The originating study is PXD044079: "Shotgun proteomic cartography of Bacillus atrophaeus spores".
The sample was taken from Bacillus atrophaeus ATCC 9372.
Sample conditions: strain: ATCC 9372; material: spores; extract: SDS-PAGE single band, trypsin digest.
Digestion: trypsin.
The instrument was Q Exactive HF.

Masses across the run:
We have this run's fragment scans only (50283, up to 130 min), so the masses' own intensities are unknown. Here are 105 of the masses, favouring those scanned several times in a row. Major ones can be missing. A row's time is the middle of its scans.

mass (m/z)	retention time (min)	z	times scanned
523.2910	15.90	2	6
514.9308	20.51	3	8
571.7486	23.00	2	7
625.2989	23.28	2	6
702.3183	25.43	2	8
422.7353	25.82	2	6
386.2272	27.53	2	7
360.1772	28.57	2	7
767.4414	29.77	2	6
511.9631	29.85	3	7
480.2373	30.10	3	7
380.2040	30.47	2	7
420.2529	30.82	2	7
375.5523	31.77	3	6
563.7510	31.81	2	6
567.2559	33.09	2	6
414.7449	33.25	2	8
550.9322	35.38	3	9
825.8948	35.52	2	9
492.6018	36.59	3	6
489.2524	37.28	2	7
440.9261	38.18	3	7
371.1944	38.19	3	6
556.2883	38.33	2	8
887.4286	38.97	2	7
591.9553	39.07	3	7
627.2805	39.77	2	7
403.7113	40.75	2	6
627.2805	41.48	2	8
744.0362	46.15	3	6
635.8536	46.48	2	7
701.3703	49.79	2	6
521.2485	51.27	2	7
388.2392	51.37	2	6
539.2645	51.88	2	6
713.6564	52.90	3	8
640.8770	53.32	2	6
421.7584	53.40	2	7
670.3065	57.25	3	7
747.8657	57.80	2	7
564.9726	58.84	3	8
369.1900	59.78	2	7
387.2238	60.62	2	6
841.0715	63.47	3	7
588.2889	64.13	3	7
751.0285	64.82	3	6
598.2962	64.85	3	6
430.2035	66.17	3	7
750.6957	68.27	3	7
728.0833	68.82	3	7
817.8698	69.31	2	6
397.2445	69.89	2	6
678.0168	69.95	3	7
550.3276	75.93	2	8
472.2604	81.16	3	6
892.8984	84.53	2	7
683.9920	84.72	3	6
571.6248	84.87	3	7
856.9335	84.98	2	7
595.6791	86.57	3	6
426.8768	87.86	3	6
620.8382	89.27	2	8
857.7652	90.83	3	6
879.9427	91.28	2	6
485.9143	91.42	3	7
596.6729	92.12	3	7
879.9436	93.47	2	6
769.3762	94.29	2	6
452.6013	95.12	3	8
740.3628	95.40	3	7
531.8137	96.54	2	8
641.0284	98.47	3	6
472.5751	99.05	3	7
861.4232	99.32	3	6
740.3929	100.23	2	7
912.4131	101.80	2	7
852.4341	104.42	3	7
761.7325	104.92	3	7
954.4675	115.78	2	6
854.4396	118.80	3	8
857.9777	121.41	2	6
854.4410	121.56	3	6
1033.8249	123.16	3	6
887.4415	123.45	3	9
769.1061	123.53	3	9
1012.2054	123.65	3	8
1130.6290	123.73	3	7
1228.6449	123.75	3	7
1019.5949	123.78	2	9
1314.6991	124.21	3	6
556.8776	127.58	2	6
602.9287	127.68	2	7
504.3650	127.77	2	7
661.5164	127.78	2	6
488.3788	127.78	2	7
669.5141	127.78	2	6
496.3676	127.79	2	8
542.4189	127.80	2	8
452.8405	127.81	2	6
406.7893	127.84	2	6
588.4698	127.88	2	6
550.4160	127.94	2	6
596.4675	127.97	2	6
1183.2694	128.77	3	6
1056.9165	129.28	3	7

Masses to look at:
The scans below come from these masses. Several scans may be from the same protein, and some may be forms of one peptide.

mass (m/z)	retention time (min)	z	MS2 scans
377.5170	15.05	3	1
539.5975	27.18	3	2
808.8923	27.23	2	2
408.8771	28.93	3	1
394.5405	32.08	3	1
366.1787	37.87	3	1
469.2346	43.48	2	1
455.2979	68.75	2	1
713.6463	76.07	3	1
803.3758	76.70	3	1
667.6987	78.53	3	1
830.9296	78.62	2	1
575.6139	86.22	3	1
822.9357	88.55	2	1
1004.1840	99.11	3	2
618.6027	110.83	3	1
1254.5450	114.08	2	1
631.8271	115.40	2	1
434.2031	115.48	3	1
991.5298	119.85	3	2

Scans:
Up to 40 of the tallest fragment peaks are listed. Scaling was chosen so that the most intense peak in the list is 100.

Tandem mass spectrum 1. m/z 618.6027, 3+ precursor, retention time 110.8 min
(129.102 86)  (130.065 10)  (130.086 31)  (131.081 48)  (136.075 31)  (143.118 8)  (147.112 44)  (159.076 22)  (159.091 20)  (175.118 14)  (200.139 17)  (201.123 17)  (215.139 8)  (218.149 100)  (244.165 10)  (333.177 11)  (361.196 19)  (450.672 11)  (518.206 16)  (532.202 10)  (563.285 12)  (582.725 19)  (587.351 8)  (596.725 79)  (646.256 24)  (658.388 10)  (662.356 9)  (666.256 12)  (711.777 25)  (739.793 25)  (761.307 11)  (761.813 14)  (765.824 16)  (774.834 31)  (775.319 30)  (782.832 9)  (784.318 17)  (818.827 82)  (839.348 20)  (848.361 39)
Annotation: y(1) = 147.112, y(2) = 218.149, y(3) = 333.177, y(5) = 563.285, y(6) = 662.356, y(13)^2 = 774.834, y(14)^2 = 848.361, b(2) = 159.076, y(1)-18 = 129.102, y(1)-17 = 130.086, y(2)-18 = 200.139, y(2)-17 = 201.123, y(13)-18^2 = 765.824, a(2) = 131.081, imm Y = 136.075
Top hit: SAFGELEQYEVMVDAK, carrying a calcium ion in place of two protons (+37.947 Da) at an undetermined site - toss-up, 40%
Source protein: YtzB (BATR1942_12740, A0ABM5M0D2), if the peptide is right

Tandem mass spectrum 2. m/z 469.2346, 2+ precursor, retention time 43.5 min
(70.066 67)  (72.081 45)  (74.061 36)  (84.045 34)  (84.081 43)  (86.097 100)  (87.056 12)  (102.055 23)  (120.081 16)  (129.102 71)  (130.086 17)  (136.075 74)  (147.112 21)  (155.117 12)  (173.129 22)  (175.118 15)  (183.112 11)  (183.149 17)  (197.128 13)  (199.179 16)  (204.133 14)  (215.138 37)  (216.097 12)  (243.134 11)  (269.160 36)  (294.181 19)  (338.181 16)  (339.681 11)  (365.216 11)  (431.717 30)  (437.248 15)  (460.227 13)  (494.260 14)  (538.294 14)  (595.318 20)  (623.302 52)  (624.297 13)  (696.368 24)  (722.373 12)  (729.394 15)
Annotation: y(1) = 147.112, y(2) = 294.181, y(3) = 365.216, y(4) = 494.260, y(5) = 623.302, y(6) = 722.373, b(3) = 216.097, y(1)-18 = 129.102, y(1)-17 = 130.086, y(8)-18^2 = 431.717, a(2) = 87.056, precursor-18^2 = 460.227, imm V = 72.081, imm T = 74.061, imm E-18 = 84.045, imm K-17 = 84.081, imm E = 102.055, imm F = 120.081
Top hit: GGTVEEAFK - near certain, 99%
Source protein: Alkanal monooxygenase (BATR1942_14975, A0ABN3ZI04)
Further peaks fit a co-eluting peptide: ELTGTVYR (2+), giving y(1) = 175.118, b(2) = 243.134, y(2) = 338.181, y(3) = 437.248, y(4) = 538.294, y(5) = 595.318, y(6) = 696.368

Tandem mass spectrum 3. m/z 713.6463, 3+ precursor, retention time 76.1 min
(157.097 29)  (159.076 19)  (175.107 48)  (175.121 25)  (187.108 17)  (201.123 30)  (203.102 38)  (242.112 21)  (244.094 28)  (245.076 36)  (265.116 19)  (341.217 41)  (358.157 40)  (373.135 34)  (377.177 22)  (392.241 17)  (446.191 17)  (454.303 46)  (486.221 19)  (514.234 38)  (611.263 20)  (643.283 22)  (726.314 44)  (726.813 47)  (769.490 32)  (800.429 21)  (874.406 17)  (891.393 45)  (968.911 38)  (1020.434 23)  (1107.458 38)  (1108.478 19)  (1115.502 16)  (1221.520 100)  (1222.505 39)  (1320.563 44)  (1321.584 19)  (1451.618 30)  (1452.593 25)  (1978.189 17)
Annotation: y(1) = 175.121, y(3) = 377.177, y(4) = 514.234, y(5) = 643.283, y(7) = 891.393, y(8) = 1020.434, y(9) = 1107.458, y(10) = 1221.520, y(10)^2 = 611.263, y(11) = 1320.563, y(12) = 1451.618, y(12)^2 = 726.314, y(17)^2 = 968.911, b(2) = 203.102, b(5) = 446.191, b(3)-18 = 242.112, a(2) = 175.107, internal TG = 159.076, internal GAD = 244.094, internal DE = 245.076, internal DEI = 358.157, internal GADE = 373.135, y(12)^2 M+1 = 726.813
Top hit: TTGADEIMVNSETFEHSDR - near certain, 99%
Source protein: Alkanal monooxygenase (BATR1942_14975, A0ABN3ZI04)

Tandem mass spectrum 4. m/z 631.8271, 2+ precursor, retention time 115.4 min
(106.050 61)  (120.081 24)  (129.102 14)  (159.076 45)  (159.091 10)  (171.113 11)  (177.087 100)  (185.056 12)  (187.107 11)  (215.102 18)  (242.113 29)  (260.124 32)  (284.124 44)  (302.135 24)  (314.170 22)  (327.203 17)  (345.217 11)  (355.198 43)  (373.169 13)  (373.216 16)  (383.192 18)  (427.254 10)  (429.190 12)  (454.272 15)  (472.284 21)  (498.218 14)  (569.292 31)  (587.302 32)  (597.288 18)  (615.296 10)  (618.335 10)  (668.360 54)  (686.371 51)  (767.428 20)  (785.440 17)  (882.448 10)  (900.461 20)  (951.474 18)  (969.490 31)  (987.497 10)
Annotation: y(1) = 106.050, y(2) = 177.087, b(2) = 159.076, b(3) = 260.124, b(6) = 587.302, b(7) = 686.371, b(8) = 785.440, b(9) = 900.461, b(10) = 987.497, b(3)-18 = 242.113, b(4)-18 = 355.198, b(6)-18 = 569.292, b(7)-18 = 668.360, b(8)-18 = 767.428, b(9)-18 = 882.448, b(10)-18 = 969.490, internal VA = 171.113, internal SV = 187.107, internal VD = 215.102, internal VDS-18 = 284.124, internal VDS = 302.135, internal VDV = 314.170, internal DSVA = 373.169, internal IVDV = 427.254
Top hit: TGTIVDVVDSVAS - near certain, 99%
Source protein: YtzB (BATR1942_12740, A0ABM5M0D2)

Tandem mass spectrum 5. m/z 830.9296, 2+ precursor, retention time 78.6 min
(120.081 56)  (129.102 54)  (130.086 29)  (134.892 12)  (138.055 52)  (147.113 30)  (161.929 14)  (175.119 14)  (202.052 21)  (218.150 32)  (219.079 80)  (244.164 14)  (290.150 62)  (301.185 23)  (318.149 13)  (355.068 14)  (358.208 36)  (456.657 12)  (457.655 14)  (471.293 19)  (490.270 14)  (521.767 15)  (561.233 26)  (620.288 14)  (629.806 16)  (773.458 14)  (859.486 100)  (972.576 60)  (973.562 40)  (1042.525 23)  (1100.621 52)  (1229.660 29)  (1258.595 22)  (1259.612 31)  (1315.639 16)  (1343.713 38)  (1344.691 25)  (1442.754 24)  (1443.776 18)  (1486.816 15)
Annotation: y(1) = 147.113, y(2) = 244.164, y(3) = 301.185, y(4) = 358.208, y(5) = 471.293, y(9) = 859.486, y(10) = 972.576, y(11) = 1100.621, y(12) = 1229.660, y(13) = 1343.713, b(2) = 219.079, b(3) = 318.149, b(5) = 561.233, y(1)-18 = 129.102, y(1)-17 = 130.086, a(3) = 290.150
Top hit: AM[Oxidation]VNEQLSSTIIGGPK - near certain, 99%
Source protein: Alkanal monooxygenase (BATR1942_14975, A0ABN3ZI04)

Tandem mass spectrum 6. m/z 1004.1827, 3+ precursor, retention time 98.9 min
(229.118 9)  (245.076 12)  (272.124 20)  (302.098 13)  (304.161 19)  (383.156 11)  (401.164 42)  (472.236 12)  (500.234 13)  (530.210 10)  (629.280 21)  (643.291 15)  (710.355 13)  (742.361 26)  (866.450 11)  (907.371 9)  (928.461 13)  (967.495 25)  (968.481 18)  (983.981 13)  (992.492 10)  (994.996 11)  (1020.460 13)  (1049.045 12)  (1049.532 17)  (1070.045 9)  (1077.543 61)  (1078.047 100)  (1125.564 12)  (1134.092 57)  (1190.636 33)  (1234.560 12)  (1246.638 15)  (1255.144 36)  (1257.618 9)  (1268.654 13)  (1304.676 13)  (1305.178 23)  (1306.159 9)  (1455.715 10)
Annotation: nothing assigned
Top hit: none found
Some peaks fit a peptide that may have been co-isolated: VGDEVEIIGLQEENSKTTVTGVEMFRK (3+), giving b(3) = 272.124, b(4) = 401.164, b(5) = 500.234, b(6) = 629.280, b(7) = 742.361, y(7) = 866.450

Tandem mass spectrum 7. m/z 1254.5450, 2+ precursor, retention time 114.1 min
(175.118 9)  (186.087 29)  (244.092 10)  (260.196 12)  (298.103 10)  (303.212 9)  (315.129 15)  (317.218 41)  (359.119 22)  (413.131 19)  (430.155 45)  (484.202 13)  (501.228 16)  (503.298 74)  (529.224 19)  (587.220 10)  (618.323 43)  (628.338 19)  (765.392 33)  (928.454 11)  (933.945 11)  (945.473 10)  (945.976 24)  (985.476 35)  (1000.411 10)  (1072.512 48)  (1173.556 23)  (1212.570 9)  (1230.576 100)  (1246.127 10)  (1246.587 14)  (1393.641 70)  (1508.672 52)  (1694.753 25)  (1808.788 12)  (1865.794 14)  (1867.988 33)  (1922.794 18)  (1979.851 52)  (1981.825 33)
Annotation: y(2) = 260.196, y(3) = 317.218, y(4) = 503.298, y(5) = 618.323, y(6) = 765.392, y(7) = 928.454, y(8) = 985.476, y(9) = 1072.512, y(10) = 1173.556, y(11) = 1230.576, y(12) = 1393.641, y(13) = 1508.672, y(14) = 1694.753, y(15) = 1808.788, y(16) = 1865.794, y(18) = 1979.851, b(2) = 186.087, b(3) = 315.129, b(4) = 430.155, b(5) = 529.224, b(10) = 1000.411, y(11)-18 = 1212.570, b(3)-17 = 298.103, b(4)-17 = 413.131, a(5) = 501.228, internal NE = 244.092, internal NED = 359.119
Top hit: ANEDVGGGNWDYGTSGYFDWGIK - near certain, 99%
Source protein: Lactococcin 972 family bacteriocin (BATR1942_20265, A0ABN3ZK52)

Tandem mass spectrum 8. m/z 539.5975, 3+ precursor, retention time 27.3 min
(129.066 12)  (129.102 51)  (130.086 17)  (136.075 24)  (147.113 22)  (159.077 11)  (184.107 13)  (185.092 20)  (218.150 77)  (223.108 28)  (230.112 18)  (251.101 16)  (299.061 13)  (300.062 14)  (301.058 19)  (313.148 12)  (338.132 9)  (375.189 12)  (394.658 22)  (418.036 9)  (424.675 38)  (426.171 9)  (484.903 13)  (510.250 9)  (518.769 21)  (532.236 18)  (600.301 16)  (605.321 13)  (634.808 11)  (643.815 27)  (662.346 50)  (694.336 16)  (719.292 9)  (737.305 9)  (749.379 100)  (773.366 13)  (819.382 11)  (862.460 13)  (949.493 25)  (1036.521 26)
Annotation: y(1) = 147.113, y(2) = 218.150, y(6) = 605.321, y(7) = 662.346, y(8) = 749.379, y(8)^2 = 375.189, y(9) = 862.460, y(10) = 949.493, y(11) = 1036.521, y(11)^2 = 518.769, y(12)^2 = 600.301, y(13)^2 = 643.815, y(14)^2 = 694.336, y(16)^2 = 773.366, b(2) = 129.066, b(3) = 230.112, y(1)-18 = 129.102, y(1)-17 = 130.086, y(11)-17^2 = 510.250, y(13)-18^2 = 634.808, b(4)-18 = 313.148, b(8)-18 = 737.305, internal GT = 159.077, internal SY-28 = 223.108, internal SY = 251.101, internal SYS = 338.132, imm Y = 136.075
Top hit: AGTTSYSSLSGGSKDAK - near certain, 99%
Source protein: Lactococcin 972 family bacteriocin (BATR1942_20265, A0ABN3ZK52)

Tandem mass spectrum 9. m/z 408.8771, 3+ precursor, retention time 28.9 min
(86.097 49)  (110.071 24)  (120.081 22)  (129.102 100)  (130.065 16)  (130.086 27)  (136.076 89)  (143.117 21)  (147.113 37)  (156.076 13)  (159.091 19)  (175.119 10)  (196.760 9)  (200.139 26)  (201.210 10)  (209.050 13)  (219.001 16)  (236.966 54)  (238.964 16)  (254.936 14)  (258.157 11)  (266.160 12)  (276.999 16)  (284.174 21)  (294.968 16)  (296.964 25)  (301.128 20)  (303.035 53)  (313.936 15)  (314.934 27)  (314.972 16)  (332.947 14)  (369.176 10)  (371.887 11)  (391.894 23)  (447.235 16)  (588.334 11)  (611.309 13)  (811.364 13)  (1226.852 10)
Annotation: y(1) = 147.113, y(2) = 284.174, y(3) = 447.235, y(6) = 811.364, y(1)-18 = 129.102, y(1)-17 = 130.086, y(2)-18 = 266.160, imm H = 110.071, imm Y = 136.076, imm W = 159.091
Top hit: KVWSNYYHK - near certain, 99%
Source protein: Lactococcin 972 family bacteriocin (BATR1942_20265, A0ABN3ZK52)

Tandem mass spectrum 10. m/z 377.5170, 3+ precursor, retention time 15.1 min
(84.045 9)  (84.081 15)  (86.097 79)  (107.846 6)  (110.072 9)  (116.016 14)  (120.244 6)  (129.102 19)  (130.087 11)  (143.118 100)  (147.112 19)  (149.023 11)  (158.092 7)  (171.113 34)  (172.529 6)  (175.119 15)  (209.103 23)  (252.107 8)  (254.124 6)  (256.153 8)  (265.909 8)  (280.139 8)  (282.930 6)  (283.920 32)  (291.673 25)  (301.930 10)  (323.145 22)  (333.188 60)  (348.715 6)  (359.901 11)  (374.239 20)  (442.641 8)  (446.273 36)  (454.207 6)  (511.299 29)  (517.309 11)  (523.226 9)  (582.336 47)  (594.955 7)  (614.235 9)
Annotation: y(1) = 175.119, y(3) = 333.188, y(4) = 446.273, y(5) = 517.309, b(2) = 209.103, b(3) = 280.139, b(5) = 454.207, b(6) = 614.235, y(1)-17 = 158.092, imm L/I = 86.097, imm H = 110.072
Top hit: AHASSC[Carbamidomethyl]ALGTR - near certain, 99%
Source protein: Lactococcin 972 family bacteriocin (BATR1942_20265, A0ABN3ZK52)

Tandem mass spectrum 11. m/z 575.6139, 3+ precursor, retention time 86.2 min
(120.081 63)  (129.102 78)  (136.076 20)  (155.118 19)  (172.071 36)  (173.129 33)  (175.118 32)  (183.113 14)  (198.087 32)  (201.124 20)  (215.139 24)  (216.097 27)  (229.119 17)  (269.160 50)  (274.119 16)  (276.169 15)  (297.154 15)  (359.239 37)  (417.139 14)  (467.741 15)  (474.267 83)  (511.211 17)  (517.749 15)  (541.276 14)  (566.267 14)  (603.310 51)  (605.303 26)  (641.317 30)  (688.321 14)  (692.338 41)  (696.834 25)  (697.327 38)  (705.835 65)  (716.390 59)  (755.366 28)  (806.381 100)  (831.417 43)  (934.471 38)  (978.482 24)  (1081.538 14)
Against scan 2, the neutral mass is about 787.37 Da heavier. Shared peaks include scan 2's b(3). Moved by the same mass: scan 2's y(1) to 934.471 (y(8) here), y(2) to 1081.538 (y(9) here).
Annotation: y(1) = 175.118, y(3) = 359.239, y(4) = 474.267, y(5) = 605.303, y(6) = 692.338, y(7) = 806.381, y(8) = 934.471, y(8)^2 = 467.741, y(9) = 1081.538, y(9)^2 = 541.276, y(11)^2 = 641.317, y(12)^2 = 705.835, y(13)^2 = 755.366, b(3) = 216.097, y(4)-17^2 = 229.119, y(12)-18^2 = 696.834, y(12)-17^2 = 697.327, b(3)-18 = 198.087, b(4)-18 = 297.154, internal TV-28 = 173.129, internal TV-18 = 183.113, internal TV = 201.124, internal FK = 276.169, imm F = 120.081
Top hit: GGTVEEAFKNSMDLAR - near certain, 99%
Source protein: Alkanal monooxygenase (BATR1942_14975, A0ABN3ZI04)

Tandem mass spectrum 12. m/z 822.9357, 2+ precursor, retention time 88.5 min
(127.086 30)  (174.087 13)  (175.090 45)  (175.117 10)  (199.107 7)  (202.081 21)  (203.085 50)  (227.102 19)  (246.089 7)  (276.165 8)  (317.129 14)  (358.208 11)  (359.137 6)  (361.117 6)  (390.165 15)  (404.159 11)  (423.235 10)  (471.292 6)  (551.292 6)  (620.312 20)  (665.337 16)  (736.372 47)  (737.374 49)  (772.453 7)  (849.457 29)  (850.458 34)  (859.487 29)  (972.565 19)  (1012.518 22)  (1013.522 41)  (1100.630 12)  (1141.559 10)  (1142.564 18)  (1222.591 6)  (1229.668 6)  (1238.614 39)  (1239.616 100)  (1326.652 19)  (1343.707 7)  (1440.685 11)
Compared with scan 5, this peptide measures about 15.99 Da lighter. Shared peaks include scan 5's y(4), y(5), y(9), y(10), y(11), y(12) and y(13). Moved by the same mass: scan 5's b(2) to 203.085.
Annotation: y(4) = 358.208, y(5) = 471.292, y(8) = 772.453, y(9) = 859.487, y(10) = 972.565, y(11) = 1100.630, y(12) = 1229.668, y(13) = 1343.707, b(2) = 203.085, a(2) = 175.090
Top hit: AMVNEQLSSTIIGGPK - near certain, 99%
Source protein: Alkanal monooxygenase (BATR1942_14975, A0ABN3ZI04)
Further peaks fit a co-eluting peptide: AMNSPEYIANQFTR (2+), giving y(1) = 175.117, y(2) = 276.165, b(3) = 317.129, b(4) = 404.159, y(3) = 423.235, y(4) = 551.292, y(5) = 665.337, y(6) = 736.372, y(7) = 849.457, y(8) = 1012.518, y(9) = 1141.559, y(10) = 1238.614

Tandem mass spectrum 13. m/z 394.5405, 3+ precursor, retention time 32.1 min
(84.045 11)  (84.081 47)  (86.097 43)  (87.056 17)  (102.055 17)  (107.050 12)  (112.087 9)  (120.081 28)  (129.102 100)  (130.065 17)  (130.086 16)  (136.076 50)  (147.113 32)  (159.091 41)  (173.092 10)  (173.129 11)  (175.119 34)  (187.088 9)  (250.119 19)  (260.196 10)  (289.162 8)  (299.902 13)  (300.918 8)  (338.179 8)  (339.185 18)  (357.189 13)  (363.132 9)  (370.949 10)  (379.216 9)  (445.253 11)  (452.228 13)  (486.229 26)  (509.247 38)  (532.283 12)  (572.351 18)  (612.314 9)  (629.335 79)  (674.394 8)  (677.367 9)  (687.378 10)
Annotation: y(1) = 175.119, y(4) = 445.253, y(5) = 532.283, y(6) = 629.335, y(7)^2 = 379.216, y(6)-17 = 612.314, a(1) = 87.056, a(2) = 250.119, imm K-17 = 84.081, imm R-17 = 112.087, imm F = 120.081, imm Y = 136.076
Top hit: NYFKPSGNVR - near certain, 99%
Source protein: Alkanal monooxygenase (BATR1942_14975, A0ABN3ZI04)

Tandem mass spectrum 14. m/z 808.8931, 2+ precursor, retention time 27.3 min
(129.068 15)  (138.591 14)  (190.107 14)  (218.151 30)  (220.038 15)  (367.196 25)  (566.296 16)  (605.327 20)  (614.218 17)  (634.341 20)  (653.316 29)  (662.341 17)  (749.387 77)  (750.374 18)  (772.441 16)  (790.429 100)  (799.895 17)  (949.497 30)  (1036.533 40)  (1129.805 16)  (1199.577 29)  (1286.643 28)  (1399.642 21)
Same neutral mass as scan 8, in a different charge state and at about the same time. Shared peaks include that scan's y(2), y(6), y(7), y(8), y(10) and y(11).
Annotation: y(2) = 218.151, y(6) = 605.327, y(7) = 662.341, y(8) = 749.387, y(10) = 949.497, y(11) = 1036.533, y(12) = 1199.577, y(13) = 1286.643, b(15) = 1399.642, precursor-18^2 = 799.895
Top hit: AGTTSYSSLSGGSKDAK - near certain, 99%
Source protein: Lactococcin 972 family bacteriocin (BATR1942_20265, A0ABN3ZK52)

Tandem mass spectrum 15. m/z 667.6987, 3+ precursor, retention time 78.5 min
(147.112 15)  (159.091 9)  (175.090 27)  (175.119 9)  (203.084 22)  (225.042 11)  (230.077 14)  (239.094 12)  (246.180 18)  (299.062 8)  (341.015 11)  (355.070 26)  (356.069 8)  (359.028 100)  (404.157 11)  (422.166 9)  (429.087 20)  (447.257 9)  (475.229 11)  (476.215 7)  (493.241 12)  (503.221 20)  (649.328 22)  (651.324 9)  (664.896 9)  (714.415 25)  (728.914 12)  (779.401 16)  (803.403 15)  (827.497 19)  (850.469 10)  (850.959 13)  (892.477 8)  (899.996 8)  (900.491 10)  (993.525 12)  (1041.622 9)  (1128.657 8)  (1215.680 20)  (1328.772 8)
Against scan 12, the neutral mass is about 356.22 Da heavier. Recurring here: that scan's b(2). Moved by the same mass: scan 12's y(4) to 714.415 (y(7) here), y(5) to 827.497 (y(8) here), y(8) to 1128.657 (y(11) here), y(9) to 1215.680 (y(12) here), y(10) to 1328.772 (y(13) here).
Annotation: y(1) = 147.112, y(2) = 246.180, y(7) = 714.415, y(8) = 827.497, y(10) = 1041.622, y(11) = 1128.657, y(12) = 1215.680, y(13) = 1328.772, y(13)^2 = 664.896, y(14)^2 = 728.914, y(16)^2 = 850.469, y(17)^2 = 899.996, b(2) = 203.084, a(2) = 175.090, y(17)^2 M+1 = 900.491
Top hit: AMVNEQLSSTIIGGPKEVK - very likely, 90%
Source protein: Alkanal monooxygenase (BATR1942_14975, A0ABN3ZI04)

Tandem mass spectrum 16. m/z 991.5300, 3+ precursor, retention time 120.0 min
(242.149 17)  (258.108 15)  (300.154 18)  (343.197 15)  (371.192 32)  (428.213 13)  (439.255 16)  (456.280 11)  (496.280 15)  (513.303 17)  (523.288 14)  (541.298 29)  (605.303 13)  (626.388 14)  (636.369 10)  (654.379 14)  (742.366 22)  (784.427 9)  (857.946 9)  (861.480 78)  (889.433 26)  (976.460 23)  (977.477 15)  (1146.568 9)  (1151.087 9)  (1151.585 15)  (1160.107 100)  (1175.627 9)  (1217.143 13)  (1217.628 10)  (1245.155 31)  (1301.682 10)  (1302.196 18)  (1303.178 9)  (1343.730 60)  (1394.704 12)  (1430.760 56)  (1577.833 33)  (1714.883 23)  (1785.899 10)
Annotation: y(7) = 861.480, y(10) = 1175.627, y(12) = 1343.730, y(13) = 1430.760, y(14) = 1577.833, y(15) = 1714.883, y(15)^2 = 857.946, y(16) = 1785.899, y(21)^2 = 1160.107, y(23)^2 = 1245.155, y(24)^2 = 1301.682, y(26)^2 = 1394.704, b(3) = 242.149, b(4) = 371.192, b(6) = 541.298, b(7) = 654.379, y(21)-18^2 = 1151.087, y(21)-17^2 = 1151.585, b(6)-18 = 523.288, b(7)-18 = 636.369, a(4) = 343.197, a(6) = 513.303, a(7) = 626.388, internal AGE = 258.108, internal GEL = 300.154, internal PFAFAA = 605.303
Top hit: LAGELGLPFAFAAHFSPANTVPALELYR - very likely, 90%
Source protein: Alkanal monooxygenase (BATR1942_14975, A0ABN3ZI04)

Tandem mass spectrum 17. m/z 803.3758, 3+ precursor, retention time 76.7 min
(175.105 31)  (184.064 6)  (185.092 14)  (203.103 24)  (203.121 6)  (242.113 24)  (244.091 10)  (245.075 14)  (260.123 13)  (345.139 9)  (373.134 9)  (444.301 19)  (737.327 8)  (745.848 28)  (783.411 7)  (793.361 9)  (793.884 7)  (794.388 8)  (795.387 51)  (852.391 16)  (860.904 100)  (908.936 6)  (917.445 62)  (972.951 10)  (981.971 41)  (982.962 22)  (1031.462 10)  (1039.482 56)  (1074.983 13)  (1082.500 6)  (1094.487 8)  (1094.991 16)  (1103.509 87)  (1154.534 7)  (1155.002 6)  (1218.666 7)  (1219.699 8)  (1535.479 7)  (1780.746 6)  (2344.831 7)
Compared with scan 3, this peptide measures about 269.19 Da heavier. Shared peaks include scan 3's b(2). Shifted by that mass, divided by the ion's charge: that scan's y(1) to 444.301 (y(3) here), y(4) to 783.411 (y(6) here), y(10)^2 to 745.848 (y(12)^2 here), y(12)^2 to 860.904 (y(14)^2 here), y(17)^2 to 1103.509 (y(19)^2 here).
Annotation: y(3) = 444.301, y(6) = 783.411, y(12)^2 = 745.848, y(13)^2 = 795.387, y(14)^2 = 860.904, y(15)^2 = 917.445, y(16)^2 = 981.971, y(17)^2 = 1039.482, y(18)^2 = 1074.983, y(19)^2 = 1103.509, b(2) = 203.103, b(3) = 260.123, y(12)-17^2 = 737.327, y(14)-17^2 = 852.391, y(15)-17^2 = 908.936, y(16)-18^2 = 972.951, y(19)-18^2 = 1094.487, y(19)-17^2 = 1094.991, b(2)-18 = 185.092, b(3)-18 = 242.113, a(2) = 175.105, internal GAD = 244.091, internal DE = 245.075, internal TGAD = 345.139, internal GADE = 373.134
Top hit: TTGADEIMVNSETFEHSDRLR - near certain, 99%
Source protein: Alkanal monooxygenase (BATR1942_14975, A0ABN3ZI04)

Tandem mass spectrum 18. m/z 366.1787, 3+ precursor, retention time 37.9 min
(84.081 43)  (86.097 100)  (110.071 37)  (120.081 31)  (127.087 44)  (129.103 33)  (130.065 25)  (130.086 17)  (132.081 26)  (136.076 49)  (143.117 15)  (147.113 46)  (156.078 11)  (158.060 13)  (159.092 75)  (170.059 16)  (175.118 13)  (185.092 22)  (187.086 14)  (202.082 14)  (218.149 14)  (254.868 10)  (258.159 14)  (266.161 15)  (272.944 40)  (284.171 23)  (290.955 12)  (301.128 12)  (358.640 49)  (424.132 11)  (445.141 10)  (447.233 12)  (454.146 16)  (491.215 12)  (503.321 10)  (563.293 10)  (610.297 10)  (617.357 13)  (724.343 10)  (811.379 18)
Compared with scan 9, the neutral mass is about 128.10 Da lighter. Recurring here: scan 9's y(1), y(2), y(3) and y(6).
Annotation: y(1) = 147.113, y(2) = 284.171, y(3) = 447.233, y(4) = 610.297, y(5) = 724.343, y(6) = 811.379, y(1)-18 = 129.103, y(1)-17 = 130.086, y(2)-18 = 266.161, a(2) = 258.159, imm K-17 = 84.081, imm H = 110.071, imm Y = 136.076, imm W = 159.092
Top hit: VWSNYYHK - near certain, 98%
Source protein: Lactococcin 972 family bacteriocin (BATR1942_20265, A0ABN3ZK52)

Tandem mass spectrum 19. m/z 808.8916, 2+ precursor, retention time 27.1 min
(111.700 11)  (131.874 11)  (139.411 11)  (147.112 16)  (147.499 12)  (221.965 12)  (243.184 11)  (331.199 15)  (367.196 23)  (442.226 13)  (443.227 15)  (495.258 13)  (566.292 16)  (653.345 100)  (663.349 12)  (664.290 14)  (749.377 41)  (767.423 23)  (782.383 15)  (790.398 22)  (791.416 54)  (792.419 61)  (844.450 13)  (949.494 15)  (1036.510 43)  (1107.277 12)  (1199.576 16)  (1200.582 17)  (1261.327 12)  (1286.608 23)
Same neutral mass as scan 8, at another charge and at about the same time. Shared peaks include scan 8's y(1), y(8), y(10) and y(11).
Annotation: y(1) = 147.112, y(8) = 749.377, y(10) = 949.494, y(11) = 1036.510, y(12) = 1199.576, y(13) = 1286.608, y(9)-18 = 844.450, y(12) M+1 = 1200.582
Top hit: AGTTSYSSLSGGSKDAK - very likely, 90%
Source protein: Lactococcin 972 family bacteriocin (BATR1942_20265, A0ABN3ZK52)

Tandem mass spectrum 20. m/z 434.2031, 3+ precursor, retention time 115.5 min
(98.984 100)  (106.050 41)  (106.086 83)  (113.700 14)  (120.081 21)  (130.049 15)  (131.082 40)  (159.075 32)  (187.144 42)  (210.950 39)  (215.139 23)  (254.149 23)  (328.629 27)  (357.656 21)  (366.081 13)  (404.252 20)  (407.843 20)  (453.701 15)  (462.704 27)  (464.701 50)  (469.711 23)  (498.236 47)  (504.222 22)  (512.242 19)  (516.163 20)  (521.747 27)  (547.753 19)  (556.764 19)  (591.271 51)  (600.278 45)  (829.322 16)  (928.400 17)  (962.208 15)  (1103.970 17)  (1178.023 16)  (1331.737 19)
Annotation: y(1) = 106.050, y(5) = 516.163, y(8) = 829.322, y(9) = 928.400, b(2) = 159.075, a(2) = 131.082
Top hit: TGTIVDVVDSVAS plus a calcium ion in place of two protons (+37.947 Da), site not determined - toss-up, 40%
Source protein: YtzB (BATR1942_12740, A0ABM5M0D2), if the peptide is right

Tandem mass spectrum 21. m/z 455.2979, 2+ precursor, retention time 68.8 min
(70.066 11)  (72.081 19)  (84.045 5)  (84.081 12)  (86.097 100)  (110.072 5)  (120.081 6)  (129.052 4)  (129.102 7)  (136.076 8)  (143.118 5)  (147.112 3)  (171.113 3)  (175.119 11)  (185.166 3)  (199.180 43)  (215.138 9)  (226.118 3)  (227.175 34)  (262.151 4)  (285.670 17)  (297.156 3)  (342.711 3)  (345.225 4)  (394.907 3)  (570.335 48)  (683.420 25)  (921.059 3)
Annotation: y(1) = 175.119, y(3) = 345.225, y(5) = 570.335, y(5)^2 = 285.670, y(6) = 683.420, b(2) = 227.175, a(2) = 199.180, internal AV-28 = 143.118, internal AV = 171.113, internal PQ = 226.118, internal PQA = 297.156, imm P = 70.066, imm V = 72.081, imm Q-17 = 84.045, imm L/I = 86.097
Top hit: IILPQAVR - near certain, 98%
Source protein: ABC transporter permease (BATR1942_20560, A0ABM5M4Y8)

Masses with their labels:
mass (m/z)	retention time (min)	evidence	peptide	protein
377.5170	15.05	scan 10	AHASSC[Carbamidomethyl]ALGTR	Lactococcin 972 family bacteriocin (A0ABN3ZK52)
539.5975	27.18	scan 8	AGTTSYSSLSGGSKDAK	Lactococcin 972 family bacteriocin (A0ABN3ZK52)
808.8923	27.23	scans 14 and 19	AGTTSYSSLSGGSKDAK	Lactococcin 972 family bacteriocin (A0ABN3ZK52)
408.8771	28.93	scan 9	KVWSNYYHK	Lactococcin 972 family bacteriocin (A0ABN3ZK52)
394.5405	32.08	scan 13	NYFKPSGNVR	Alkanal monooxygenase (A0ABN3ZI04)
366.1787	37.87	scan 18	VWSNYYHK	Lactococcin 972 family bacteriocin (A0ABN3ZK52)
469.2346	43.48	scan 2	GGTVEEAFK	Alkanal monooxygenase (A0ABN3ZI04)
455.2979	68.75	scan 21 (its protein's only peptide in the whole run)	IILPQAVR	ABC transporter permease (A0ABM5M4Y8) (rests on one peptide)
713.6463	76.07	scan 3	TTGADEIMVNSETFEHSDR	Alkanal monooxygenase (A0ABN3ZI04)
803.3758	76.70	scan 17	TTGADEIMVNSETFEHSDRLR	Alkanal monooxygenase (A0ABN3ZI04)
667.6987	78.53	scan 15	AMVNEQLSSTIIGGPKEVK	Alkanal monooxygenase (A0ABN3ZI04)
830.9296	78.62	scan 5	AM[Oxidation]VNEQLSSTIIGGPK	Alkanal monooxygenase (A0ABN3ZI04)
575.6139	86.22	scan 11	GGTVEEAFKNSMDLAR	Alkanal monooxygenase (A0ABN3ZI04)
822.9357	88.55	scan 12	AMVNEQLSSTIIGGPK	Alkanal monooxygenase (A0ABN3ZI04)
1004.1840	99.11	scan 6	unknown	-
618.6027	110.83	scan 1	SAFGELEQYEVMVDAK, carrying a calcium ion in place of two protons (+37.947 Da) at an undetermined site (only a guess)	YtzB (A0ABM5M0D2), if the peptide is right
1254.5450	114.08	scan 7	ANEDVGGGNWDYGTSGYFDWGIK	Lactococcin 972 family bacteriocin (A0ABN3ZK52)
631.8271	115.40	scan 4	TGTIVDVVDSVAS	YtzB (A0ABM5M0D2)
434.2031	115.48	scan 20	TGTIVDVVDSVAS + a calcium ion in place of two protons (+37.947 Da) (site open) (only a guess)	YtzB (A0ABM5M0D2), if the peptide is right
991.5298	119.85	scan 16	LAGELGLPFAFAAHFSPANTVPALELYR	Alkanal monooxygenase (A0ABN3ZI04)

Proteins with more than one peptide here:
- Scans 2, 3, 5, 11, 12, 13, 15, 16 and 17: 8 peptides of Alkanal monooxygenase (BATR1942_14975, A0ABN3ZI04). These scans cover residues 22-37, 146-155, 182-209, 277-295 and 304-324 of its 336 residues.
- Scans 7, 8, 9, 10, 14, 18 and 19: 5 peptides of Lactococcin 972 family bacteriocin (BATR1942_20265, A0ABN3ZK52). These scans cover residues 50-72, 74-82, 85-95 and 104-120 of its 128 residues.